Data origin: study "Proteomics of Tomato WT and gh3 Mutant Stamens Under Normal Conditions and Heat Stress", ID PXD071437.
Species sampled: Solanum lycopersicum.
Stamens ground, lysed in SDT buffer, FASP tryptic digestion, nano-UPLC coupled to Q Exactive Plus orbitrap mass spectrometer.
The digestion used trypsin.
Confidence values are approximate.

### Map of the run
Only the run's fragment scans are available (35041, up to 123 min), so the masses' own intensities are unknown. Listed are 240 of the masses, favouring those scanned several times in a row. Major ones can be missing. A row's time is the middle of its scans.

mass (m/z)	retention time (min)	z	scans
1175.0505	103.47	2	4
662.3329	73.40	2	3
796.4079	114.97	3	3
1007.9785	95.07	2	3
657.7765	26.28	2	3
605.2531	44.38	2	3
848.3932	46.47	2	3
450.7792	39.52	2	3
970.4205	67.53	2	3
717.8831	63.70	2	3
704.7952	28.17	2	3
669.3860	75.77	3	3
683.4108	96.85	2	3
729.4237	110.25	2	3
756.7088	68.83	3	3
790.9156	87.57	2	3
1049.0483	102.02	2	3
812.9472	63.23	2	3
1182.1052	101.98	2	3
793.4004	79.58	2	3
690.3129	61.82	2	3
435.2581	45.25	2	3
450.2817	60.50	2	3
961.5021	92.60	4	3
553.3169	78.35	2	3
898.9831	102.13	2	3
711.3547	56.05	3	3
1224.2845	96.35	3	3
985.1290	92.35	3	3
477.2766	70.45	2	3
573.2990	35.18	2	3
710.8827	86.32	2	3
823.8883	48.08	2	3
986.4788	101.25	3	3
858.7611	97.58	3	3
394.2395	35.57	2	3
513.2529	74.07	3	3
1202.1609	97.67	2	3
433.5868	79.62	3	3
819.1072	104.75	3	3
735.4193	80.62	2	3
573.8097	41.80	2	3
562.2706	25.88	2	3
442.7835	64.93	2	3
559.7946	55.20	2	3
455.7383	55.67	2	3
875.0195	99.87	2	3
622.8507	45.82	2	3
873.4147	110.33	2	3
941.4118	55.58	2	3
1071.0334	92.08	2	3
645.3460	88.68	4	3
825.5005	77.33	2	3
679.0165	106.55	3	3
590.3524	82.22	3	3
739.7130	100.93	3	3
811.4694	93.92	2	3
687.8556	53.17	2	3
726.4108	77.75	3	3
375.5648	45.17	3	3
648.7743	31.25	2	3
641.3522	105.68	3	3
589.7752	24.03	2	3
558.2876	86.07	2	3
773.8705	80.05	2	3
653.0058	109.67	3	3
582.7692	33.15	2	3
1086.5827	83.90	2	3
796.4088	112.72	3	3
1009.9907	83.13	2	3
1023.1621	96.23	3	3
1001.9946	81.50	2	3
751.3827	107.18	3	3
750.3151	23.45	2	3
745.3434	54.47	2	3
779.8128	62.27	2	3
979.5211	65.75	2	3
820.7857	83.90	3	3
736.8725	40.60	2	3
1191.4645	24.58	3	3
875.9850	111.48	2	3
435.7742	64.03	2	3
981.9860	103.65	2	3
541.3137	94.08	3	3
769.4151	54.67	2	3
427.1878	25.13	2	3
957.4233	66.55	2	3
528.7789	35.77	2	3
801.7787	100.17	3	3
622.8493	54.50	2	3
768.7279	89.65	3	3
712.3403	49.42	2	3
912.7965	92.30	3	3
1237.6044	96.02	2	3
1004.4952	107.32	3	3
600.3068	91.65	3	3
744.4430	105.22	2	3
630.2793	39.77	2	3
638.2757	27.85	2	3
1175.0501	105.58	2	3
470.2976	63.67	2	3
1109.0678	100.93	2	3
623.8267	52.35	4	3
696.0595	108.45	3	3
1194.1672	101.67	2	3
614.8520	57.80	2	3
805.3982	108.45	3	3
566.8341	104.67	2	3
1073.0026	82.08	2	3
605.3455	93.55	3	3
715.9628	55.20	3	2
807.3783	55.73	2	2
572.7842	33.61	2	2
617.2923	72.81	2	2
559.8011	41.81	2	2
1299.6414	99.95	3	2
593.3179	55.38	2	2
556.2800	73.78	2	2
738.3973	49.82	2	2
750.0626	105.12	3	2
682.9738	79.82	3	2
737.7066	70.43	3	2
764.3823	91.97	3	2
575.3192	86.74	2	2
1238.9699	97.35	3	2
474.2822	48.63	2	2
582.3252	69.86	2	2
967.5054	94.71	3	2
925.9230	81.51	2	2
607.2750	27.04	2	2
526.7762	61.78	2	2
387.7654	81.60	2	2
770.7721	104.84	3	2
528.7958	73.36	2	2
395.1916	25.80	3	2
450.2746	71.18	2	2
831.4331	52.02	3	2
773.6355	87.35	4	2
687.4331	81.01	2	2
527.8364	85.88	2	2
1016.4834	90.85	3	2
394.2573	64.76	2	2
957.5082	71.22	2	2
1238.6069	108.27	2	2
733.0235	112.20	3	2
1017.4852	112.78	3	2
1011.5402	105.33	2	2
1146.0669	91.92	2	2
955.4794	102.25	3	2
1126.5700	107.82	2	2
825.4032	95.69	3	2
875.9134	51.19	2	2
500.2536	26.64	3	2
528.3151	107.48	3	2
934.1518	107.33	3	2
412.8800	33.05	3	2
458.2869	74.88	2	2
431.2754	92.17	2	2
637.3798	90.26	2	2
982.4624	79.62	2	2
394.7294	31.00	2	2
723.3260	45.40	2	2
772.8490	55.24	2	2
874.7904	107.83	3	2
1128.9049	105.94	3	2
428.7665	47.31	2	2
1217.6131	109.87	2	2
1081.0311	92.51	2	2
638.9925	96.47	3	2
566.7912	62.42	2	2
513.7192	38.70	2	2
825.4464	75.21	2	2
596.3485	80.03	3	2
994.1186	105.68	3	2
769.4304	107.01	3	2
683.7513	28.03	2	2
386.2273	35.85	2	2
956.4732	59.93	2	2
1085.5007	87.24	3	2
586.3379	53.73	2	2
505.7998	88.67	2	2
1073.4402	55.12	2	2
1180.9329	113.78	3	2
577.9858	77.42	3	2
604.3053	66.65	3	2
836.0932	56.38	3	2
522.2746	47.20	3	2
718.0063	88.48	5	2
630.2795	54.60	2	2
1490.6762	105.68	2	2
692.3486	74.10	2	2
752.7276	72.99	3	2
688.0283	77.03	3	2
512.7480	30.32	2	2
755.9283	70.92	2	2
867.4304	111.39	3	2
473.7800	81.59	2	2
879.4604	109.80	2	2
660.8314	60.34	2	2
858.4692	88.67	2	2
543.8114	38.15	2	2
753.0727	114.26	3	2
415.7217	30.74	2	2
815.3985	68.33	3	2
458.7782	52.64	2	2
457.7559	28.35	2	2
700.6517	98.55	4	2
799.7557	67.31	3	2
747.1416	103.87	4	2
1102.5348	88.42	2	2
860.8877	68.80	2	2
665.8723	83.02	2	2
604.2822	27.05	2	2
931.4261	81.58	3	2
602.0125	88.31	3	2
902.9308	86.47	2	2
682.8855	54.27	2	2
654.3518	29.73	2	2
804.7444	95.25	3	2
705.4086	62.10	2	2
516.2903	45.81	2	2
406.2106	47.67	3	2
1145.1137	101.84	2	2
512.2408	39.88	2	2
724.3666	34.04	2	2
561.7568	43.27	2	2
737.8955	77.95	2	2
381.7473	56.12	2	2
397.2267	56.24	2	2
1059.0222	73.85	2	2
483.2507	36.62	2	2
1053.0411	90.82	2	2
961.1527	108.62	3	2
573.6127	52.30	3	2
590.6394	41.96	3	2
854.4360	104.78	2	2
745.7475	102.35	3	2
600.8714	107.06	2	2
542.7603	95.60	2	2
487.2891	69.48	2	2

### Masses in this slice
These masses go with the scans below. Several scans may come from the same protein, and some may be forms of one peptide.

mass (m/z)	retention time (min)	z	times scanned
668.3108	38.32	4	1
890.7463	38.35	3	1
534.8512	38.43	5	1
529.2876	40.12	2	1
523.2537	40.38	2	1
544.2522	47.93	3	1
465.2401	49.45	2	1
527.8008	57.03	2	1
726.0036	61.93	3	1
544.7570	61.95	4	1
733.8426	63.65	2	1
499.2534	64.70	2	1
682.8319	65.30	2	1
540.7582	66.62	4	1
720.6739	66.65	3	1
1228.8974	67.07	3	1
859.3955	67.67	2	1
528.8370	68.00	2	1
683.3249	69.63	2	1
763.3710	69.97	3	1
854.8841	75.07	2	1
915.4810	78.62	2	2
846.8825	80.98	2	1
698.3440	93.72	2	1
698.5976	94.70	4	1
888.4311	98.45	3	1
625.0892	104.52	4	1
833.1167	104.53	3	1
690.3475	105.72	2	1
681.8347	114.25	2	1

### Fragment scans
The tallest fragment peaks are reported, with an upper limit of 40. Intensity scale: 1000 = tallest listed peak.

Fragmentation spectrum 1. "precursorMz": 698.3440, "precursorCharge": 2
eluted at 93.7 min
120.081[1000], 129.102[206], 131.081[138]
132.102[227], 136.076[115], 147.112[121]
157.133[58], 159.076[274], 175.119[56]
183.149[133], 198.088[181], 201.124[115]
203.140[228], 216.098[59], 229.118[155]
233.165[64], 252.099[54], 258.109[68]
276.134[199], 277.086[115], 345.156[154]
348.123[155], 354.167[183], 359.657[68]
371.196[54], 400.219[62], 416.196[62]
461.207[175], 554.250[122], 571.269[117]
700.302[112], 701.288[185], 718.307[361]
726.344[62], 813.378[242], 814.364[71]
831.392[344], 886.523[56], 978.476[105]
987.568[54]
Call: QELAEM(ox)IFQSAL (0.99)
Peak assignments:
| m/z | ion |
|---|---|
| 120.08 | imm F |
| 718.31 | b6 |
| 831.39 | b7 |
| 159.08 | int. SA |
| 813.38 | b7-18 |
| 203.14 | y2 |
| 132.10 | y1 |
| 276.13 | int. FQ |
| 701.29 | b6-17 |
| 354.17 | b3-17 |
| 198.09 | int. QS-18 |
| 461.21 | int. LAEM(ox) |
| 348.12 | int. AEM(ox) |
| 131.08 | int. SA-28 |
| 554.25 | b5-17 |
| 571.27 | b5 |
| 277.09 | int. EM(ox) |
| 700.30 | b6-18 |
| 814.36 | b7-17 |
| 258.11 | b2 |
| 400.22 | y4-18 |
| 216.10 | int. QS |
| 371.20 | b3 |

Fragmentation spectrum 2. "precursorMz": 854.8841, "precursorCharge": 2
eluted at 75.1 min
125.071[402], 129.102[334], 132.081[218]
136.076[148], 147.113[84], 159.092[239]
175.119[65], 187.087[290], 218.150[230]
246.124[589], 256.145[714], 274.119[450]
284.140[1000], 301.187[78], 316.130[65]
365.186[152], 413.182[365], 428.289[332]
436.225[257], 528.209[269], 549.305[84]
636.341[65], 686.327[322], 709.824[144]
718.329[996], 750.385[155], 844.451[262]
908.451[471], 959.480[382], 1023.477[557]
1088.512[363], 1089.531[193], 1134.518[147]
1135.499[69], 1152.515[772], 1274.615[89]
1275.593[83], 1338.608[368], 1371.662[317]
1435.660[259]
Call: SWPWEDGTNSLAM(ox)AK (0.99)
Peak assignments:
| m/z | ion |
|---|---|
| 284.14 | int. WP |
| 718.33 | y13^2+ |
| 1152.52 | y11 |
| 256.15 | int. WP-28 |
| 246.12 | a2 |
| 1023.48 | y10 |
| 908.45 | y9 |
| 274.12 | b2 |
| 959.48 | y10-64 |
| 1338.61 | y12 |
| 413.18 | int. PWE |
| 129.10 | y1-18 |
| 686.33 | y13-64^2+ |
| 1371.66 | y13-64 |
| 528.21 | int. PWED |
| 844.45 | y9-64 |
| 1435.66 | y13 |
| 436.23 | y4 |
| 159.09 | imm W |
| 218.15 | y2 |
| 750.39 | y7 |
| 365.19 | y3 |
| 1134.52 | y11-18 |
| 709.82 | y13-17^2+ |
| 549.31 | y5 |
| 147.11 | y1 |
| 301.19 | y3-64 |
| 1135.50 | y11-17 |
| 636.34 | y6 |
| 316.13 | int. WE |

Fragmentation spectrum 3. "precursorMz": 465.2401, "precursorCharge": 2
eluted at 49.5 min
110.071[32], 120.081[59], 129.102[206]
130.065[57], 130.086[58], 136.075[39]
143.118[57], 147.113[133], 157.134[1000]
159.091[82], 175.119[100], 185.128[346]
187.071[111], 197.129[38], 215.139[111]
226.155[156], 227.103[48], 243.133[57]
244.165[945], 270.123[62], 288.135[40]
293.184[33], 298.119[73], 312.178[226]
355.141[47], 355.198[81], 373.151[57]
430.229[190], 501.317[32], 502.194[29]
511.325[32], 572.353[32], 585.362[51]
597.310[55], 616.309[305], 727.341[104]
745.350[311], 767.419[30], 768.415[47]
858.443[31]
Call: ALEWGEPK (0.99)
Peak assignments:
| m/z | ion |
|---|---|
| 157.13 | a2 |
| 244.17 | y2 |
| 185.13 | b2 |
| 745.35 | y6 |
| 616.31 | y5 |
| 129.10 | y1-18 |
| 430.23 | y4 |
| 226.16 | y2-18 |
| 147.11 | y1 |
| 215.14 | int. LE-28 |
| 187.07 | int. GE |
| 727.34 | y6-18 |
| 159.09 | imm W |
| 355.20 | y3-18 |
| 130.09 | y1-17 |
| 373.15 | int. EWG |
| 243.13 | int. LE |
| 227.10 | int. EP |
| 355.14 | int. EWG-18 |
| 858.44 | y7 |
| 502.19 | int. EWGE |

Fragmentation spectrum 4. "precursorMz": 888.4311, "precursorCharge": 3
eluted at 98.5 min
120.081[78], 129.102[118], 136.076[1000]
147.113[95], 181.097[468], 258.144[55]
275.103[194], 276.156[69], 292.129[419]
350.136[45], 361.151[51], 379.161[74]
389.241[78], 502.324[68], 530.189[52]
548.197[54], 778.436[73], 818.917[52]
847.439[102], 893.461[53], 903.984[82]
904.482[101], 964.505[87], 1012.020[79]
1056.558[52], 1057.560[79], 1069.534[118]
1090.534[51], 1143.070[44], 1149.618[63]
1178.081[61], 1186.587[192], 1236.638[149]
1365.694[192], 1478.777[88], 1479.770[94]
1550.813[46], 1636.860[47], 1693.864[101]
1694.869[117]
Call: YQSFDSELGSAIESGKADFELLEK (0.99)
Peak assignments:
| m/z | ion |
|---|---|
| 136.08 | imm Y |
| 292.13 | b2 |
| 275.10 | b2-17 |
| 1186.59 | y22^2+ |
| 1365.69 | y12 |
| 1236.64 | y11 |
| 1069.53 | y20^2+ |
| 129.10 | y1-18 |
| 1694.87 | y16 isotope |
| 847.44 | y16^2+ |
| 904.48 | y17^2+ isotope |
| 1693.86 | y16 |
| 147.11 | y1 |
| 1479.77 | y13 isotope |
| 1478.78 | y13 |
| 964.51 | y8 |
| 903.98 | y17^2+ |
| 1012.02 | y19^2+ |
| 120.08 | imm F |
| 389.24 | y3 |
| 379.16 | b3 |
| 778.44 | y6 |
| 276.16 | y2 |
| 502.32 | y4 |
| 1149.62 | y10 |
| 1178.08 | y22-17^2+ |
| 258.14 | y2-18 |
| 893.46 | y7 |
| 818.92 | y15^2+ |
| 361.15 | b3-18 |
| 1636.86 | y15 |
| 350.14 | int. SFD |
| 1143.07 | y21^2+ |

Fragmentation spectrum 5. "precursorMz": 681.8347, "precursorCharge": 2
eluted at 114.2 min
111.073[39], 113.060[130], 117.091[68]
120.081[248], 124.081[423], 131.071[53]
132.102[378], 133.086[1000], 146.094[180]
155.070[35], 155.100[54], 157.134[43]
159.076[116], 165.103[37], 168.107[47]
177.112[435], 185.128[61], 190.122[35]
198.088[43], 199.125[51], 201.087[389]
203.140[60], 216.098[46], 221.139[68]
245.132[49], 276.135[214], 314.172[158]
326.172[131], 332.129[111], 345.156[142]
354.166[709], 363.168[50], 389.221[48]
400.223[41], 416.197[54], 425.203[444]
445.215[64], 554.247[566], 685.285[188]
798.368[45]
Relative to scan 1, the neutral mass is about 33.02 Da lighter. Recurring here: scan 1's y1 and y2. Moved by the same mass: that scan's b6 to 685.29, b7 to 798.37.
Call: (pyro)-QELAEMIFQSAL (0.99)
Peak assignments:
| m/z | ion |
|---|---|
| 354.17 | b3 |
| 554.25 | b5 |
| 425.20 | b4 |
| 132.10 | y1 |
| 120.08 | imm F |
| 685.29 | b6 |
| 314.17 | int. ELA |
| 345.16 | int. FQS-18 |
| 326.17 | a3 |
| 332.13 | int. AEM |
| 445.22 | int. LAEM |
| 185.13 | y2-18 |
| 203.14 | y2 |
| 363.17 | int. FQS |
| 389.22 | int. IFQ |
| 798.37 | b7 |
| 400.22 | y4-18 |

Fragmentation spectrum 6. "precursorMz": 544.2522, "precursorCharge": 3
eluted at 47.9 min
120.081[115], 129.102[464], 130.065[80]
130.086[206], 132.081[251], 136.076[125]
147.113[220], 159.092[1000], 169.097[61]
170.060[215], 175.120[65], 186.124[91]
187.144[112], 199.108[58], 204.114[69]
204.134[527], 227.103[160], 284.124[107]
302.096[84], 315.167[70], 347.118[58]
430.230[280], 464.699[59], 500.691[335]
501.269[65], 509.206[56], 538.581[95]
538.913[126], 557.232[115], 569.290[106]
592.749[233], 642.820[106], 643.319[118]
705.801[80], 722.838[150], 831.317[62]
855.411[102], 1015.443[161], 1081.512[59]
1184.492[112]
Call: WC(cam)FHDRDIAPEGK (0.99)
Peak assignments:
| m/z | ion |
|---|---|
| 159.09 | imm W |
| 204.13 | y2 |
| 129.10 | y1-18 |
| 500.69 | b7-17^2+ |
| 430.23 | y4 |
| 592.75 | b9-17^2+ |
| 147.11 | y1 |
| 130.09 | y1-17 |
| 227.10 | int. PE |
| 722.84 | y12^2+ |
| 538.91 | p-17^3+ isotope |
| 643.32 | y11^2+ isotope |
| 120.08 | imm F |
| 557.23 | b8-17^2+ |
| 1184.49 | b9-17 |
| 284.12 | int. PEG |
| 569.29 | y10^2+ |
| 642.82 | y11^2+ |
| 538.58 | p-17^3+ |
| 186.12 | y2-18 |
| 705.80 | b11-17^2+ |
| 315.17 | y3-18 |
| 501.27 | y5 |
| 169.10 | int. AP |
| 199.11 | int. PE-28 |
| 347.12 | b2 |
| 509.21 | b7^2+ |

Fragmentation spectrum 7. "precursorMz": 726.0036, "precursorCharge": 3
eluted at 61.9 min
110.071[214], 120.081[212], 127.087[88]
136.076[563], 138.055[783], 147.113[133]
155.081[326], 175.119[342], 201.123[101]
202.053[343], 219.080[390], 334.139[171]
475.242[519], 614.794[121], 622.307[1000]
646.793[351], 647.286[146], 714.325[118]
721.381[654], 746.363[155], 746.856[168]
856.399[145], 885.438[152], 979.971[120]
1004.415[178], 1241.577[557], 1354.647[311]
Call: AM(ox)EVTHHLGGENYVFWGGR (0.99)
Peak assignments:
| m/z | ion |
|---|---|
| 622.31 | y5 |
| 721.38 | y6 |
| 136.08 | imm Y |
| 1241.58 | y11 |
| 475.24 | y4 |
| 219.08 | b2 |
| 646.79 | b12^2+ |
| 175.12 | y1 |
| 155.08 | b2-64 |
| 1354.65 | y12 |
| 110.07 | imm H |
| 120.08 | imm F |
| 746.36 | y13^2+ |
| 856.40 | y15-18^2+ |
| 201.12 | int. VT |

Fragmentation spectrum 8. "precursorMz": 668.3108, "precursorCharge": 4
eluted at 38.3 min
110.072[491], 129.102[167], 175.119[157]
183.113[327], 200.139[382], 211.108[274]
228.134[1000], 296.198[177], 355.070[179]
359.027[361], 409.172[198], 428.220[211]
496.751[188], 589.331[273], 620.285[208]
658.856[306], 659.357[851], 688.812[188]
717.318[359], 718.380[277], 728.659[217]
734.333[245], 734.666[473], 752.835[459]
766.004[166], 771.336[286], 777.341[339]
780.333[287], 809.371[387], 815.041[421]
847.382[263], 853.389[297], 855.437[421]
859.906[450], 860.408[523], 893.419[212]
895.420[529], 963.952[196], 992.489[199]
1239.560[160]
Call: LNIEC(cam)NHATLAGHSC(cam)HHELETAR (0.99)
Peak assignments:
| m/z | ion |
|---|---|
| 228.13 | b2 |
| 895.42 | y16^2+ |
| 860.41 | y15^2+ isotope |
| 110.07 | imm H |
| 734.67 | y19^3+ isotope |
| 752.84 | y13^2+ |
| 859.91 | y15^2+ |
| 815.04 | y21^3+ |
| 855.44 | y7 |
| 809.37 | y14^2+ |
| 200.14 | a2 |
| 717.32 | y12^2+ |
| 777.34 | y20^3+ |
| 718.38 | y6 |
| 211.11 | b2-17 |
| 589.33 | y5 |
| 734.33 | y19^3+ |
| 428.22 | y7^2+ |
| 620.29 | y10^2+ |
| 992.49 | y8 |
| 963.95 | y17^2+ |
| 688.81 | y11^2+ |
| 496.75 | y8^2+ |
| 1239.56 | y10 |
| 175.12 | y1 |

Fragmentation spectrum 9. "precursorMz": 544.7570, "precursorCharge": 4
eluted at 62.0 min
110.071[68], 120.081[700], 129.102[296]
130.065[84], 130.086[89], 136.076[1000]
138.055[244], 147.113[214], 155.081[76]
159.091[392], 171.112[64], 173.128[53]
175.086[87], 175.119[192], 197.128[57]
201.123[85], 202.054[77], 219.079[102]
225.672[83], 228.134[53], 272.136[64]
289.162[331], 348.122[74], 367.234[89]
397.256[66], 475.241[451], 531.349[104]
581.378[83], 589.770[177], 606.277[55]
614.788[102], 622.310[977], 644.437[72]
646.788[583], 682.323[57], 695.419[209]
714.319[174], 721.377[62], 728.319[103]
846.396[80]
Same neutral mass as scan 7, in a different charge state and at about the same time. Recurring here: that scan's b2, b12^2+, y1, y4, y5 and y6.
Call: AM(ox)EVTHHLGGENYVFWGGR (0.99)
Peak assignments:
| m/z | ion |
|---|---|
| 136.08 | imm Y |
| 622.31 | y5 |
| 120.08 | imm F |
| 646.79 | b12^2+ |
| 475.24 | y4 |
| 159.09 | imm W |
| 289.16 | y3 |
| 175.12 | y1 |
| 589.77 | b11^2+ |
| 728.32 | b13^2+ |
| 219.08 | b2 |
| 201.12 | int. VT |
| 155.08 | b2-64 |
| 348.12 | b3 |
| 110.07 | imm H |
| 171.11 | int. LG |
| 272.14 | y3-17 |
| 721.38 | y6 |
| 228.13 | int. LGG |
| 173.13 | int. VT-28 |

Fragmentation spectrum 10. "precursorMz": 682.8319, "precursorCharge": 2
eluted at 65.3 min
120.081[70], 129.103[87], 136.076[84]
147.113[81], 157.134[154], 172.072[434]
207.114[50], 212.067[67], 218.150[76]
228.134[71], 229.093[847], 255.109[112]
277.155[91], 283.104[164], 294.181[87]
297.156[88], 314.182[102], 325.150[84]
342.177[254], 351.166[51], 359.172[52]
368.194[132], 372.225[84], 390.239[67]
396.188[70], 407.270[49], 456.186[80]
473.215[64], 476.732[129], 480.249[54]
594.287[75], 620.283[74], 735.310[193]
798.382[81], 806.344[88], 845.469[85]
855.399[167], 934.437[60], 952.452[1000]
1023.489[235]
Call: NGGLAPGGFNFDAK (0.99)
Peak assignments:
| m/z | ion |
|---|---|
| 952.45 | y9 |
| 229.09 | b3 |
| 172.07 | b2 |
| 342.18 | b4 |
| 1023.49 | y10 |
| 855.40 | y8 |
| 476.73 | y9^2+ |
| 314.18 | a4 |
| 129.10 | y1-18 |
| 325.15 | b4-17 |
| 798.38 | y7 |
| 147.11 | y1 |
| 218.15 | y2 |
| 594.29 | y5 |
| 620.28 | int. PGGFNF |
| 228.13 | int. GGL |
| 120.08 | imm F |
| 396.19 | b5-17 |
| 212.07 | b3-17 |
| 473.22 | int. PGGFN |
| 934.44 | y9-18 |
| 480.25 | y4 |
| 359.17 | int. PGGF |

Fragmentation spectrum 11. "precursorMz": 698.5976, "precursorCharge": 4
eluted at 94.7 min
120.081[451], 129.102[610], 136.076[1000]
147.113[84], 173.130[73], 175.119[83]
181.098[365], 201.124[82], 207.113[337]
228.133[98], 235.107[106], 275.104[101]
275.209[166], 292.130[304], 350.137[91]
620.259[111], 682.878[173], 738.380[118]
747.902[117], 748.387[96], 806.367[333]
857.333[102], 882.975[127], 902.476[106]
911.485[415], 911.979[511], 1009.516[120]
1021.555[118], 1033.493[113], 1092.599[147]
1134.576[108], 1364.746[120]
Relative to scan 4, the neutral mass is about 128.09 Da heavier. Recurring here: scan 4's b2 and y1. Shifted by that mass, divided by the ion's charge: scan 4's y7 to 1021.56 (y8 here), y8 to 1092.60 (y9 here), y11 to 1364.75 (y12 here), y15^2+ to 882.98 (y16^2+ here), y16^2+ to 911.49 (y17^2+ here).
Call: YQSFDSELGSAIESGKADFELLEKK (0.90)
Peak assignments:
| m/z | ion |
|---|---|
| 136.08 | imm Y |
| 129.10 | y1-18 |
| 911.98 | y17^2+ isotope |
| 120.08 | imm F |
| 911.49 | y17^2+ |
| 207.11 | int. SF-28 |
| 292.13 | b2 |
| 682.88 | y12^2+ |
| 275.21 | y2 |
| 1092.60 | y9 |
| 882.98 | y16^2+ |
| 1364.75 | y12 |
| 1021.56 | y8 |
| 235.11 | int. SF |
| 902.48 | y17-18^2+ |
| 857.33 | b7 |
| 275.10 | b2-17 |
| 350.14 | int. SFD |
| 147.11 | y1 |

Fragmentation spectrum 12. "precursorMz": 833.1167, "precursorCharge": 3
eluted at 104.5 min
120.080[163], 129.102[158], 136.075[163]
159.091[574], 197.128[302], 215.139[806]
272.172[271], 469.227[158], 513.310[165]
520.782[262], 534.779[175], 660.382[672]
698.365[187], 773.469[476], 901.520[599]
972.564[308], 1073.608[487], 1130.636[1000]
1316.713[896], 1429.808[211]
Call: ELQGDKFHLLWGTAQLFLQPR (0.99)
Peak assignments:
| m/z | ion |
|---|---|
| 1130.64 | y10 |
| 1316.71 | y11 |
| 215.14 | a2 |
| 660.38 | y5 |
| 901.52 | y7 |
| 159.09 | imm W |
| 1073.61 | y9 |
| 773.47 | y6 |
| 972.56 | y8 |
| 272.17 | y2 |
| 1429.81 | y12 |
| 534.78 | b9^2+ |
| 513.31 | y4 |
| 120.08 | imm F |
| 469.23 | b8-18^2+ |

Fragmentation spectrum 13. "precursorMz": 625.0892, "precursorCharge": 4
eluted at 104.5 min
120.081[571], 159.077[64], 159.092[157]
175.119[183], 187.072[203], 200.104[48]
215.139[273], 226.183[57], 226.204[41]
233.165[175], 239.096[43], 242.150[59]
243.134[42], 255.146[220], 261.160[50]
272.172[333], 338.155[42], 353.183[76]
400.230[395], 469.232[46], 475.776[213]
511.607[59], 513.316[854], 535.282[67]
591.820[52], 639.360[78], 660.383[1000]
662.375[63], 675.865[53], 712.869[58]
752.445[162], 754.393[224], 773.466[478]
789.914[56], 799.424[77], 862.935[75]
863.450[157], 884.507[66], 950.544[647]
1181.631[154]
Same neutral mass as scan 12, in a different charge state and at about the same time. The peaks in common include scan 12's y2, y4, y5 and y6.
Call: ELQGDKFHLLWGTAQLFLQPR (0.90)
Peak assignments:
| m/z | ion |
|---|---|
| 660.38 | y5 |
| 513.32 | y4 |
| 120.08 | imm F |
| 773.47 | y6 |
| 400.23 | y3 |
| 272.17 | y2 |
| 215.14 | a2 |
| 754.39 | b13-18^2+ |
| 255.15 | y2-17 |
| 175.12 | y1 |
| 233.17 | int. LF-28 |
| 159.09 | imm W |
| 1181.63 | b10 |
| 353.18 | b3-18 |
| 862.94 | b15^2+ |
| 884.51 | y7-17 |
| 159.08 | int. GT |
| 242.15 | int. LQ |
| 712.87 | b12^2+ |
| 789.91 | b14-18^2+ |
| 261.16 | int. LF |
| 200.10 | int. AQ |
| 469.23 | b8-18^2+ |
| 243.13 | b2 |

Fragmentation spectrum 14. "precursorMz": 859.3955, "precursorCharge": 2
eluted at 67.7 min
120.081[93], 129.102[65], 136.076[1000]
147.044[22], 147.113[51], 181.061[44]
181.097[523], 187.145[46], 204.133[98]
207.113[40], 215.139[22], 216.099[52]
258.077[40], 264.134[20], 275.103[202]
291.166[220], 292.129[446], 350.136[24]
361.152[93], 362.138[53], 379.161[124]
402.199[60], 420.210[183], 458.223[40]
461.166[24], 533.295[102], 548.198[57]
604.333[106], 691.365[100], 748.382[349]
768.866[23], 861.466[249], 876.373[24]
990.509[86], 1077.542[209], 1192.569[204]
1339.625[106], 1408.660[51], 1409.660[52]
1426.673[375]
Compared with scan 4, the neutral mass is about 945.50 Da lighter. The peaks in common include scan 4's b2, b3 and y1. Shifted by that mass: scan 4's y12 to 420.21 (y4 here), y13 to 533.30 (y5 here), y15 to 691.37 (y7 here), y16 to 748.38 (y8 here).
Call: YQSFDSELGSAIESGK (0.99)
Peak assignments:
| m/z | ion |
|---|---|
| 136.08 | imm Y |
| 292.13 | b2 |
| 1426.67 | y14 |
| 748.38 | y8 |
| 861.47 | y9 |
| 291.17 | y3 |
| 1077.54 | y11 |
| 1192.57 | y12 |
| 275.10 | b2-17 |
| 420.21 | y4 |
| 379.16 | b3 |
| 1339.63 | y13 |
| 604.33 | y6 |
| 533.30 | y5 |
| 691.37 | y7 |
| 204.13 | y2 |
| 361.15 | b3-18 |
| 120.08 | imm F |
| 990.51 | y10 |
| 129.10 | y1-18 |
| 402.20 | y4-18 |
| 362.14 | b3-17 |
| 216.10 | int. QS |
| 1409.66 | y14-18 isotope |
| 147.11 | y1 |
| 1408.66 | y14-18 |
| 350.14 | int. SFD |
| 768.87 | y15-18^2+ |
| 264.13 | a2 |

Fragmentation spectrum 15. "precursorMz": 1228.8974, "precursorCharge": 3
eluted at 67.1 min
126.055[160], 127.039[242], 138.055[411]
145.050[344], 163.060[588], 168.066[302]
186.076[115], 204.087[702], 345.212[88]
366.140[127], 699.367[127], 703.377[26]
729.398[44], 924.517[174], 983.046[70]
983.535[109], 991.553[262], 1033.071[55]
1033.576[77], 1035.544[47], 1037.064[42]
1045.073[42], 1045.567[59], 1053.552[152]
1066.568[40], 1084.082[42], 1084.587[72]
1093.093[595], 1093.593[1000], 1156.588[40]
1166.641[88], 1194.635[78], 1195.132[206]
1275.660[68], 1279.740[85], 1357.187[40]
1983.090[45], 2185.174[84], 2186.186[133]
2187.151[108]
Call: IGFN(HexNAc2Hex8)GTLLIEPKPQEPTK (0.90)
Peak assignments:
| m/z | ion |
|---|---|
| 1093.59 | Y1^2+ isotope |
| 204.09 | HexNAc |
| 1093.09 | Y1^2+ |
| 138.06 | HexNAc fragment |
| 168.07 | HexNAc-2H2O |
| 991.55 | Y0^2+ |
| 1195.13 | Y2^2+ isotope |
| 924.52 | y8 |
| 1053.55 | y9 |
| 2186.19 | Y1 isotope |
| 699.37 | y6 |
| 366.14 | HexHexNAc |
| 186.08 | HexNAc-H2O |
| 345.21 | y3 |
| 1166.64 | y10 |
| 1279.74 | y11 |
| 2185.17 | Y1 |
| 1194.64 | Y2^2+ |
| 1275.66 | Y3^2+ |
| 1035.54 | y9-18 |
| 703.38 | b7 |

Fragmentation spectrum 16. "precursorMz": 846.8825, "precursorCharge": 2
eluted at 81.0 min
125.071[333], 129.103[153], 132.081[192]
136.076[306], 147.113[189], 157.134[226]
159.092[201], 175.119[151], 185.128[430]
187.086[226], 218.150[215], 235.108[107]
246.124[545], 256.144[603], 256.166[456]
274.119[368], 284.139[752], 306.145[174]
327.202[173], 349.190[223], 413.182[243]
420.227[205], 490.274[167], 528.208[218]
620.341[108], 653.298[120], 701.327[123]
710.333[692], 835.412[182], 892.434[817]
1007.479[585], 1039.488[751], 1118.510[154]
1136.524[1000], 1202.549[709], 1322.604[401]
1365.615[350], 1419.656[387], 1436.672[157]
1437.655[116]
Relative to scan 2, the neutral mass is about 16.00 Da lighter. Shared peaks include that scan's b2, y1 and y2. Shifted by that mass: scan 2's y3 to 349.19, y4 to 420.23, y6 to 620.34, y10 to 1007.48, y11 to 1136.52.
Call: SWPWEDGTNSLAMAK (0.90)
Peak assignments:
| m/z | ion |
|---|---|
| 1136.52 | y11 |
| 284.14 | int. WP |
| 710.33 | y13^2+ |
| 256.14 | int. WP-28 |
| 1007.48 | y10 |
| 246.12 | a2 |
| 1322.60 | y12 |
| 1419.66 | y13 |
| 274.12 | b2 |
| 413.18 | int. PWE |
| 349.19 | y3 |
| 528.21 | int. PWED |
| 218.15 | y2 |
| 420.23 | y4 |
| 159.09 | imm W |
| 147.11 | y1 |
| 1118.51 | y11-18 |
| 129.10 | y1-18 |
| 701.33 | y13-18^2+ |
| 653.30 | y12-17^2+ |
| 620.34 | y6 |
Likely also present: ALAAYYFGSEEAMIR (2+, m/z 846.41): y1 175.12, b2 185.13, b3 256.17, b4 327.20, y9 1039.49, y10 1202.55, y11 1365.62

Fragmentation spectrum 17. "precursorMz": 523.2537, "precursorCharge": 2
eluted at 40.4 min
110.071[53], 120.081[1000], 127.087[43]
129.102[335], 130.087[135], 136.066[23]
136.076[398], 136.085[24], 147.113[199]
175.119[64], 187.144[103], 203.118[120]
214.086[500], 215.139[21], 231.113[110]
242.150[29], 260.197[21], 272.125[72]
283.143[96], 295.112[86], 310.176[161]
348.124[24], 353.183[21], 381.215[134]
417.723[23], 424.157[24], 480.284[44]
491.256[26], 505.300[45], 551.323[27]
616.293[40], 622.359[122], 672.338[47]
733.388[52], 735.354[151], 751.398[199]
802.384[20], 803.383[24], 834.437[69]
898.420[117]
Call: FM(ox)EAAVAYK (0.99)
Peak assignments:
| m/z | ion |
|---|---|
| 120.08 | imm F |
| 136.08 | imm Y |
| 129.10 | y1-18 |
| 147.11 | y1 |
| 751.40 | y7 |
| 310.18 | y2 |
| 130.09 | y1-17 |
| 381.22 | y3 |
| 622.36 | y6 |
| 898.42 | y8 |
| 231.11 | b2-64 |
| 295.11 | b2 |
| 272.13 | int. EAA |
| 834.44 | y8-64 |
| 733.39 | y7-18 |
| 672.34 | b7-64 |
| 480.28 | y4 |
| 242.15 | int. AAV |
| 551.32 | y5 |
| 491.26 | p-64^2+ |
| 348.12 | int. M(ox)EA |
| 424.16 | b3 |

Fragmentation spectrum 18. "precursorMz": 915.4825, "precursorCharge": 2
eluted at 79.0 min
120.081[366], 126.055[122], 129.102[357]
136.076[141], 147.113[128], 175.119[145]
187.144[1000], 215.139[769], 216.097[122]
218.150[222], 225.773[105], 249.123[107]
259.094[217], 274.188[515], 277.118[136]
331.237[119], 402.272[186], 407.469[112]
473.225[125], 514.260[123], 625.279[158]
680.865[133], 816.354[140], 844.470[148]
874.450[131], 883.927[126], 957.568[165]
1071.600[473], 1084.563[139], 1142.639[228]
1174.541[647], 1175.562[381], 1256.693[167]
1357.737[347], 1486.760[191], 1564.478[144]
Call: TLEETNANLDEVVALAK (0.99)
Peak assignments:
| m/z | ion |
|---|---|
| 187.14 | a2 |
| 215.14 | b2 |
| 1071.60 | y10 |
| 129.10 | y1-18 |
| 1357.74 | y13 |
| 1142.64 | y11 |
| 218.15 | y2 |
| 259.09 | int. EE |
| 1486.76 | y14 |
| 402.27 | y4 |
| 1256.69 | y12 |
| 957.57 | y9 |
| 844.47 | y8 |
| 147.11 | y1 |
| 473.23 | b4 |
| 216.10 | int. TN |
| 331.24 | y3 |

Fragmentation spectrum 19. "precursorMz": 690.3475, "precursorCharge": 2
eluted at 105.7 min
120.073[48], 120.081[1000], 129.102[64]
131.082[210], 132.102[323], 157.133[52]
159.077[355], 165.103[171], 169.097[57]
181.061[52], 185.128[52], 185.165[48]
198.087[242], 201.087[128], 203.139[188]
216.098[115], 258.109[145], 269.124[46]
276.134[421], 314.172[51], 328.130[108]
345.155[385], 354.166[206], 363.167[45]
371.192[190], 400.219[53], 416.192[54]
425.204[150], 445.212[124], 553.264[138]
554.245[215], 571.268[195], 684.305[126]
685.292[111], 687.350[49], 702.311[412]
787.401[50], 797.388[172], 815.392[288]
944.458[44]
Against scan 1, the neutral mass is about 15.99 Da lighter. The peaks in common include that scan's b2, b3, b5, y1 and y2. Moved by the same mass: that scan's b6 to 702.31, b7 to 815.39.
Call: QELAEMIFQSAL (0.99)
Peak assignments:
| m/z | ion |
|---|---|
| 120.08 | imm F |
| 276.13 | int. FQ |
| 702.31 | b6 |
| 345.16 | int. FQS-18 |
| 159.08 | int. SA |
| 132.10 | y1 |
| 815.39 | b7 |
| 198.09 | int. QS-18 |
| 554.25 | b5-17 |
| 131.08 | int. SA-28 |
| 354.17 | b3-17 |
| 571.27 | b5 |
| 371.19 | b3 |
| 203.14 | y2 |
| 797.39 | b7-18 |
| 425.20 | b4-17 |
| 258.11 | b2 |
| 553.26 | b5-18 |
| 201.09 | int. AE |
| 684.31 | b6-18 |
| 445.21 | int. LAEM |
| 216.10 | int. QS |
| 685.29 | b6-17 |
| 400.22 | y4-18 |
| 185.13 | y2-18 |
| 314.17 | int. ELA |
| 787.40 | a7 |
| 363.17 | int. FQS |
| 944.46 | b8-18 |

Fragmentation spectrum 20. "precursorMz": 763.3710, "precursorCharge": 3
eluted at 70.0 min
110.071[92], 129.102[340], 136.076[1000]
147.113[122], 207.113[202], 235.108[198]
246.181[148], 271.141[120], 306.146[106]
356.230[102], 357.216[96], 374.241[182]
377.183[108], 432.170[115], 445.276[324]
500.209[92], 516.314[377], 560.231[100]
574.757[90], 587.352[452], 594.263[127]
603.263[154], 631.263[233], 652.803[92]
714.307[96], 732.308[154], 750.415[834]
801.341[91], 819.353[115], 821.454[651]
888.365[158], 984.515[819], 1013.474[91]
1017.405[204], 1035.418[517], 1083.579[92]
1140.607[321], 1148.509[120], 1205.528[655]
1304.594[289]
Call: YMHGAATSSELGVYAYAAAQVK (0.99)
Peak assignments:
| m/z | ion |
|---|---|
| 136.08 | imm Y |
| 750.42 | y7 |
| 984.52 | y9 |
| 1205.53 | b12 |
| 821.45 | y8 |
| 1035.42 | b10 |
| 587.35 | y6 |
| 516.31 | y5 |
| 129.10 | y1-18 |
| 445.28 | y4 |
| 1140.61 | y11 |
| 1304.59 | b13 |
| 631.26 | b6 |
| 1017.41 | b10-18 |
| 207.11 | int. YA-28 |
| 235.11 | int. YA |
| 374.24 | y3 |
| 888.37 | b9-18 |
| 603.26 | b12^2+ |
| 732.31 | b7 |
| 246.18 | y2 |
| 594.26 | b12-18^2+ |
| 147.11 | y1 |
| 1148.51 | b11 |
| 271.14 | int. AAQ |
| 432.17 | b3 |
| 819.35 | b8 |
| 377.18 | int. AYAA |
| 306.15 | int. AYA |
| 356.23 | y3-18 |
| 560.23 | b5 |
| 714.31 | b7-18 |
| 357.22 | y3-17 |
| 1083.58 | y10 |
| 110.07 | imm H |
| 652.80 | b13^2+ |
| 801.34 | b8-18 |
| 574.76 | b11^2+ |

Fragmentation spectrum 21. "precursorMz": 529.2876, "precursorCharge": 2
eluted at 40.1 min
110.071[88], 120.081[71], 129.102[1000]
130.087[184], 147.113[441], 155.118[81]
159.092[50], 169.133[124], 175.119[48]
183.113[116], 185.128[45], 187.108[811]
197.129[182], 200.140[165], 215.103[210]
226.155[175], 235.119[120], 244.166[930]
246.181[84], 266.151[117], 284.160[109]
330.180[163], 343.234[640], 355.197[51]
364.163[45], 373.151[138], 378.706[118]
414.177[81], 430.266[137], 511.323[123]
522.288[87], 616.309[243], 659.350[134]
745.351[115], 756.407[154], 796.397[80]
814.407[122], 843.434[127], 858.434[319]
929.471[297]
Compared with scan 3, the neutral mass is about 128.10 Da heavier. Recurring here: that scan's y1, y2, y5, y6 and y7.
Call: KALEWGEPK (0.99)
Peak assignments:
| m/z | ion |
|---|---|
| 129.10 | y1-18 |
| 244.17 | y2 |
| 147.11 | y1 |
| 858.43 | y7 |
| 929.47 | y8 |
| 616.31 | y5 |
| 130.09 | y1-17 |
| 226.16 | y2-18 |
| 200.14 | b2 |
| 373.15 | int. EWG |
| 814.41 | b7 |
| 183.11 | b2-17 |
| 745.35 | y6 |
| 796.40 | b7-18 |
| 355.20 | y3-18 |
| 159.09 | imm W |
Likely also present: DVSPHEFVK (2+, m/z 529.27): b2 215.10, y2 246.18, y4 522.29, y5 659.35, y6 756.41, y7 843.43

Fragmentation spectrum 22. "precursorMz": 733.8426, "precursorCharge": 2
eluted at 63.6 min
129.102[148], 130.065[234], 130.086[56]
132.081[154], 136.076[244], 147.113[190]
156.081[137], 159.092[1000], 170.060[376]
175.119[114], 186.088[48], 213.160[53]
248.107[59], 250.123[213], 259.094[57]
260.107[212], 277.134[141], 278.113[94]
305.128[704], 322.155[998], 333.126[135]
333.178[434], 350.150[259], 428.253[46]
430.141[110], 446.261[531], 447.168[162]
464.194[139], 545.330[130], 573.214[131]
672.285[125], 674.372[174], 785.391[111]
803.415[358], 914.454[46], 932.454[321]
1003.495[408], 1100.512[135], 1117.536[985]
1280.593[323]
Call: WYNAEEEVLGEK (0.99)
Peak assignments:
| m/z | ion |
|---|---|
| 159.09 | imm W |
| 322.16 | a2 |
| 1117.54 | y10 |
| 446.26 | y4 |
| 333.18 | y3 |
| 1003.50 | y9 |
| 803.42 | y7 |
| 1280.59 | y11 |
| 932.45 | y8 |
| 350.15 | b2 |
| 136.08 | imm Y |
| 147.11 | y1 |
| 674.37 | y6 |
| 447.17 | b3-17 |
| 129.10 | y1-18 |
| 464.19 | b3 |
| 1100.51 | y10-17 |
| 545.33 | y5 |
| 278.11 | int. YN |
| 259.09 | int. EE |
| 130.09 | y1-17 |
| 213.16 | int. VL |
| 186.09 | int. NA |
| 914.45 | y8-18 |
| 428.25 | y4-18 |

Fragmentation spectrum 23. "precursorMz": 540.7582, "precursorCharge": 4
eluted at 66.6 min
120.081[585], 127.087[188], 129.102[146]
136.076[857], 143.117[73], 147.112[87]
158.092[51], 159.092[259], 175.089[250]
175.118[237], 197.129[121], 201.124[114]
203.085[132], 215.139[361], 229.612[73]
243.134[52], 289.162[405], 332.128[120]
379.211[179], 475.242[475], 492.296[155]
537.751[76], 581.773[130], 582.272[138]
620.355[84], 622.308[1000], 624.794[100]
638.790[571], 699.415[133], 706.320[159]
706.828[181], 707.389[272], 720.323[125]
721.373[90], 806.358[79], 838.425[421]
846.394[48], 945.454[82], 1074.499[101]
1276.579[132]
Relative to scan 7, this peptide measures about 15.99 Da lighter. Shared peaks include that scan's y1, y4, y5 and y6. Shifted by that mass, divided by the ion's charge: scan 7's b12^2+ to 638.79.
Call: AMEVTHHLGGENYVFWGGR (0.99)
Peak assignments:
| m/z | ion |
|---|---|
| 622.31 | y5 |
| 136.08 | imm Y |
| 120.08 | imm F |
| 638.79 | b12^2+ |
| 475.24 | y4 |
| 289.16 | y3 |
| 159.09 | imm W |
| 175.09 | a2 |
| 175.12 | y1 |
| 582.27 | b11^2+ isotope |
| 1276.58 | b12 |
| 203.09 | b2 |
| 581.77 | b11^2+ |
| 720.32 | b13^2+ |
| 332.13 | b3 |
| 201.12 | int. VT |
| 721.37 | y6 |
| 806.36 | b7 |
| 229.61 | y4-17^2+ |
| 158.09 | y1-17 |

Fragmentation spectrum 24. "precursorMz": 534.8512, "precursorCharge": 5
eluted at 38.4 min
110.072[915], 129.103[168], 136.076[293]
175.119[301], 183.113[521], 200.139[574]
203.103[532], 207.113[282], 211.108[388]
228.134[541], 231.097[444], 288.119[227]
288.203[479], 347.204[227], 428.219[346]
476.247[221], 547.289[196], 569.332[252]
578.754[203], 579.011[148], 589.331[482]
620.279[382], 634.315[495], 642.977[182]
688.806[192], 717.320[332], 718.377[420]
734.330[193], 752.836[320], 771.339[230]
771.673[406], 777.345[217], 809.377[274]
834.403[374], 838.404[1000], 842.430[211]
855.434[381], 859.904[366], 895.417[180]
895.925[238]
The same neutral mass as scan 8, in a different charge state and at about the same time. The peaks in common include scan 8's y11^2+, y12^2+, y13^2+, y14^2+, y15^2+, y16^2+, y19^3+ and y20^3+.
Call: LNIEC(cam)NHATLAGHSC(cam)HHELETAR (0.99)
Peak assignments:
| m/z | ion |
|---|---|
| 838.40 | y7-17 |
| 110.07 | imm H |
| 200.14 | a2 |
| 228.13 | b2 |
| 203.10 | int. ET-28 |
| 589.33 | y5 |
| 231.10 | int. ET |
| 718.38 | y6 |
| 211.11 | b2-17 |
| 620.28 | y10^2+ |
| 855.43 | y7 |
| 859.90 | y15^2+ |
| 428.22 | y7^2+ |
| 717.32 | y12^2+ |
| 752.84 | y13^2+ |
| 175.12 | y1 |
| 809.38 | y14^2+ |
| 895.93 | y16^2+ isotope |
| 347.20 | y3 |
| 476.25 | y4 |
| 777.35 | y20^3+ |
| 734.33 | y19^3+ |
| 688.81 | y11^2+ |
| 642.98 | y17^3+ |
| 895.42 | y16^2+ |

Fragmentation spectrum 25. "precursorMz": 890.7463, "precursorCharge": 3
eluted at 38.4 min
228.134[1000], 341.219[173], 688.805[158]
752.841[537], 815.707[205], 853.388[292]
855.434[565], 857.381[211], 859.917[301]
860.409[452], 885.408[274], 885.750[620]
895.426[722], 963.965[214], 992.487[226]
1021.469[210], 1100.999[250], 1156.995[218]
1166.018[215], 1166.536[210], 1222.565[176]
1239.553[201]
The same neutral mass as scan 24, at another charge and at about the same time. The peaks in common include scan 24's b2, y7, y11^2+, y13^2+, y15^2+ and y16^2+.
Call: LNIEC(cam)NHATLAGHSC(cam)HHELETAR (0.99)
Peak assignments:
| m/z | ion |
|---|---|
| 228.13 | b2 |
| 895.43 | y16^2+ |
| 855.43 | y7 |
| 752.84 | y13^2+ |
| 859.92 | y15^2+ |
| 1101.00 | y19^2+ |
| 992.49 | y8 |
| 1157.00 | y20-17^2+ |
| 963.97 | y17^2+ |
| 1239.55 | y10 |
| 341.22 | b3 |
| 688.81 | y11^2+ |

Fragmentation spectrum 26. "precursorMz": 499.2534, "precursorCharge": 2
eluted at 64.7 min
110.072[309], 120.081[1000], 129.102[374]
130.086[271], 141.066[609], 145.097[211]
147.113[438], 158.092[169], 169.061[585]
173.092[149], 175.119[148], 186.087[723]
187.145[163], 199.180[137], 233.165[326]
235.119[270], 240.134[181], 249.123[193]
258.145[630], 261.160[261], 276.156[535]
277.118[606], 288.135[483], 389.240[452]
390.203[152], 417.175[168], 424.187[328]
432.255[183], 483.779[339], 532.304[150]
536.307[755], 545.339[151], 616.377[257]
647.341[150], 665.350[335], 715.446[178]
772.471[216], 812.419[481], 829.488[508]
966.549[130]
Call: ANFEFLEK (0.99)
Peak assignments:
| m/z | ion |
|---|---|
| 120.08 | imm F |
| 536.31 | y4 |
| 186.09 | b2 |
| 258.15 | y2-18 |
| 277.12 | int. FE |
| 169.06 | b2-17 |
| 276.16 | y2 |
| 812.42 | y6 |
| 389.24 | y3 |
| 147.11 | y1 |
| 129.10 | y1-18 |
| 665.35 | y5 |
| 424.19 | int. FEF |
| 233.17 | int. FL-28 |
| 130.09 | y1-17 |
| 261.16 | int. FL |
| 249.12 | int. FE-28 |
| 158.09 | a2 |
| 390.20 | int. EFL |
| 647.34 | y5-18 |

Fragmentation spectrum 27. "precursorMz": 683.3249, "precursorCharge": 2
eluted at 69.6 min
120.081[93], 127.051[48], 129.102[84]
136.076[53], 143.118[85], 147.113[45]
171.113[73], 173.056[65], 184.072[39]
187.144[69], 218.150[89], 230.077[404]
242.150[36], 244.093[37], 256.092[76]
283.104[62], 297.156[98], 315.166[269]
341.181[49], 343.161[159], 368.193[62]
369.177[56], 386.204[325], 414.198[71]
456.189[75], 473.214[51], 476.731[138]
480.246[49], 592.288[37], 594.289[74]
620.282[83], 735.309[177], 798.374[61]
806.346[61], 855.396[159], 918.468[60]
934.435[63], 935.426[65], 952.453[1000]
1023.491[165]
Compared with scan 10, the neutral mass is about 0.99 Da heavier. Shared peaks include scan 10's y2, y4, y5, y7, y8, y9, y9^2+ and y10. Moved by the same mass: scan 10's b2 to 173.06, b3 to 230.08, b4 to 343.16.
Call: N(deam)GGLAPGGFNFDAK (0.98)
Peak assignments:
| m/z | ion |
|---|---|
| 952.45 | y9 |
| 230.08 | b3 |
| 386.20 | a5 |
| 315.17 | y3-18 |
| 1023.49 | y10 |
| 855.40 | y8 |
| 343.16 | b4 |
| 476.73 | y9^2+ |
| 120.08 | imm F |
| 218.15 | y2 |
| 143.12 | int. GL-28 |
| 129.10 | y1-18 |
| 620.28 | int. PGGFNF |
| 594.29 | y5 |
| 171.11 | int. GL |
| 414.20 | b5 |
| 173.06 | b2 |
| 935.43 | y9-17 |
| 934.44 | y9-18 |
| 798.37 | y7 |
| 473.21 | int. PGGFN |
| 480.25 | y4 |
| 147.11 | y1 |
| 242.15 | int. GLA |

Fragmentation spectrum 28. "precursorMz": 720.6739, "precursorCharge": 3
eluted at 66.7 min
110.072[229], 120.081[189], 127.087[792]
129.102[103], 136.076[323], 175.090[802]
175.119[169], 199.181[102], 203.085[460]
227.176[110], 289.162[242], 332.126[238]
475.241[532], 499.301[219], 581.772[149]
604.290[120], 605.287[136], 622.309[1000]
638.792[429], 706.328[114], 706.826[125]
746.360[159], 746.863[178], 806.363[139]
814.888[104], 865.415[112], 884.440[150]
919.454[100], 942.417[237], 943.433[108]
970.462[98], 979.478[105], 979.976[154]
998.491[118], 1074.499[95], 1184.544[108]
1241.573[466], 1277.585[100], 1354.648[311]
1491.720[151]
The same neutral mass as scan 23, at another charge and at about the same time. Recurring here: that scan's b3, b7, b11^2+, b12^2+, y1, y3, y4 and y5.
Call: AMEVTHHLGGENYVFWGGR (0.99)
Peak assignments:
| m/z | ion |
|---|---|
| 622.31 | y5 |
| 175.09 | a2 |
| 475.24 | y4 |
| 1241.57 | y11 |
| 203.09 | b2 |
| 638.79 | b12^2+ |
| 136.08 | imm Y |
| 1354.65 | y12 |
| 289.16 | y3 |
| 332.13 | b3 |
| 110.07 | imm H |
| 120.08 | imm F |
| 746.86 | y13^2+ isotope |
| 175.12 | y1 |
| 746.36 | y13^2+ |
| 979.98 | y17^2+ isotope |
| 1491.72 | y13 |
| 884.44 | y7 |
| 581.77 | b11^2+ |
| 806.36 | b7 |
| 605.29 | y5-17 |
| 998.49 | y8 |
| 865.42 | y15^2+ |
| 1184.54 | y10 |
| 979.48 | y17^2+ |
| 814.89 | y14^2+ |
| 919.45 | b8 |
| 970.46 | y17-18^2+ |

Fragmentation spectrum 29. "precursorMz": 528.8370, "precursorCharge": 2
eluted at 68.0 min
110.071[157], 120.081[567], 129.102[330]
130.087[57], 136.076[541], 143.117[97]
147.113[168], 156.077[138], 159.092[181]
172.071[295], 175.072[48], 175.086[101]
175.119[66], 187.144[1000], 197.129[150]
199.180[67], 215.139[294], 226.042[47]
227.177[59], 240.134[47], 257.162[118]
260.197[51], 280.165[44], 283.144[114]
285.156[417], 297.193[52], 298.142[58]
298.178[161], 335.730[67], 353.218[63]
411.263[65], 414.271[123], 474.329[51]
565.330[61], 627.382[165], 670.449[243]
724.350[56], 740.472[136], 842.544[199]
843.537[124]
Call: TLTAPVTLIK (0.99)
Peak assignments:
| m/z | ion |
|---|---|
| 187.14 | a2 |
| 129.10 | y1-18 |
| 215.14 | b2 |
| 670.45 | y6 |
| 147.11 | y1 |
| 298.18 | b3-18 |
| 197.13 | b2-18 |
| 335.73 | y6^2+ |
| 411.26 | int. PVTL |
| 565.33 | b6-18 |
| 130.09 | y1-17 |
| 474.33 | y4 |
| 260.20 | y2 |

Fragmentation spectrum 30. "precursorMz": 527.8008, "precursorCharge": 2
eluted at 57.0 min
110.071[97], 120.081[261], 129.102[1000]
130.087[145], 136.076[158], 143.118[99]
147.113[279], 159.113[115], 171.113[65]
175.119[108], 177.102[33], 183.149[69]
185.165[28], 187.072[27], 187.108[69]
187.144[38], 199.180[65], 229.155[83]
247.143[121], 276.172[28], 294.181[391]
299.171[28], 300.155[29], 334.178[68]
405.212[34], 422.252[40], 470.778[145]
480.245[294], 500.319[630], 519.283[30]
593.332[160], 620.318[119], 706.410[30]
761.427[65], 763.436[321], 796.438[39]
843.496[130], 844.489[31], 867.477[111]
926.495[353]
Call: KYGLIGEFK (0.99)
Peak assignments:
| m/z | ion |
|---|---|
| 129.10 | y1-18 |
| 294.18 | y2 |
| 926.50 | y8 |
| 763.44 | y7 |
| 480.25 | y4 |
| 147.11 | y1 |
| 120.08 | imm F |
| 593.33 | y5 |
| 136.08 | imm Y |
| 130.09 | y1-17 |
| 143.12 | int. GL-28 |
| 334.18 | int. YGL |
| 171.11 | int. GL |
| 761.43 | b7 |
| 405.21 | y3-18 |
| 706.41 | y6 |
| 519.28 | p-17^2+ |
| 300.16 | int. IGE |
| 276.17 | y2-18 |
| 187.07 | int. GE |

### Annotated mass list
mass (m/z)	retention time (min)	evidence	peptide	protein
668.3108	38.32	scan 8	LNIEC(cam)NHATLAGHSC(cam)HHELETAR	Xylose isomerase (A0A3Q7H3B4)
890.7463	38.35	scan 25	LNIEC(cam)NHATLAGHSC(cam)HHELETAR	Xylose isomerase (A0A3Q7H3B4)
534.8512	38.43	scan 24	LNIEC(cam)NHATLAGHSC(cam)HHELETAR	Xylose isomerase (A0A3Q7H3B4)
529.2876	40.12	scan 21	KALEWGEPK	Xylose isomerase (A0A3Q7H3B4)
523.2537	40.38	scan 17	FM(ox)EAAVAYK	Xylose isomerase (A0A3Q7H3B4)
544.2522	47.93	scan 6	WC(cam)FHDRDIAPEGK	Xylose isomerase (A0A3Q7H3B4)
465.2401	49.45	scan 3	ALEWGEPK	Xylose isomerase (A0A3Q7H3B4)
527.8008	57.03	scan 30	KYGLIGEFK	Xylose isomerase (A0A3Q7H3B4)
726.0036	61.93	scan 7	AM(ox)EVTHHLGGENYVFWGGR	Xylose isomerase (A0A3Q7H3B4)
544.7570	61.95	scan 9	AM(ox)EVTHHLGGENYVFWGGR	Xylose isomerase (A0A3Q7H3B4)
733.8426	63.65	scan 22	WYNAEEEVLGEK	Xylose isomerase (A0A3Q7H3B4)
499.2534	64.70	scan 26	ANFEFLEK	Xylose isomerase (A0A3Q7H3B4)
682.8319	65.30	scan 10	NGGLAPGGFNFDAK	Xylose isomerase (A0A3Q7H3B4)
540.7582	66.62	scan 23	AMEVTHHLGGENYVFWGGR	Xylose isomerase (A0A3Q7H3B4)
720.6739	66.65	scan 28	AMEVTHHLGGENYVFWGGR	Xylose isomerase (A0A3Q7H3B4)
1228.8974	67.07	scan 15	IGFN(HexNAc2Hex8)GTLLIEPKPQEPTK	Xylose isomerase (A0A3Q7H3B4)
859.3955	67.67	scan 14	YQSFDSELGSAIESGK	Xylose isomerase (A0A3Q7H3B4)
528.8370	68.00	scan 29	TLTAPVTLIK	Phosphoinositide phospholipase C (A0A3Q7HNU0)
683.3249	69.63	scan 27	N(deam)GGLAPGGFNFDAK	Xylose isomerase (A0A3Q7H3B4)
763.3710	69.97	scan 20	YMHGAATSSELGVYAYAAAQVK	Xylose isomerase (A0A3Q7H3B4)
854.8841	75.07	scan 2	SWPWEDGTNSLAM(ox)AK	Xylose isomerase (A0A3Q7H3B4)
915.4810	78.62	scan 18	TLEETNANLDEVVALAK	Xylose isomerase (A0A3Q7H3B4)
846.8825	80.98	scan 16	SWPWEDGTNSLAMAK	Xylose isomerase (A0A3Q7H3B4)
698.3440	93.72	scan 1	QELAEM(ox)IFQSAL	Xylose isomerase (A0A3Q7H3B4)
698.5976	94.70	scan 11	YQSFDSELGSAIESGKADFELLEKK	Xylose isomerase (A0A3Q7H3B4)
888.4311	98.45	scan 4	YQSFDSELGSAIESGKADFELLEK	Xylose isomerase (A0A3Q7H3B4)
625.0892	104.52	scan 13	ELQGDKFHLLWGTAQLFLQPR	Xylose isomerase (A0A3Q7H3B4)
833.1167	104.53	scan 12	ELQGDKFHLLWGTAQLFLQPR	Xylose isomerase (A0A3Q7H3B4)
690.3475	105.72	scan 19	QELAEMIFQSAL	Xylose isomerase (A0A3Q7H3B4)
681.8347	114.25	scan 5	(pyro)-QELAEMIFQSAL	Xylose isomerase (A0A3Q7H3B4)

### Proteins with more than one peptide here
- Scans 1, 2, 3, 4, 5, 6, 7, 8, 9, 10, 11, 12, 13, 14, 15, 16, 17, 18, 19, 20, 21, 22, 23, 24, 25, 26, 27, 28 and 30: 19 peptides of Xylose isomerase (A0A3Q7H3B4). These scans cover residues 72-83, 112-126, 131-138, 144-216, 218-236, 257-265, 268-285, 301-332, 373-386, 439-471 and 477-488 of its 488 residues.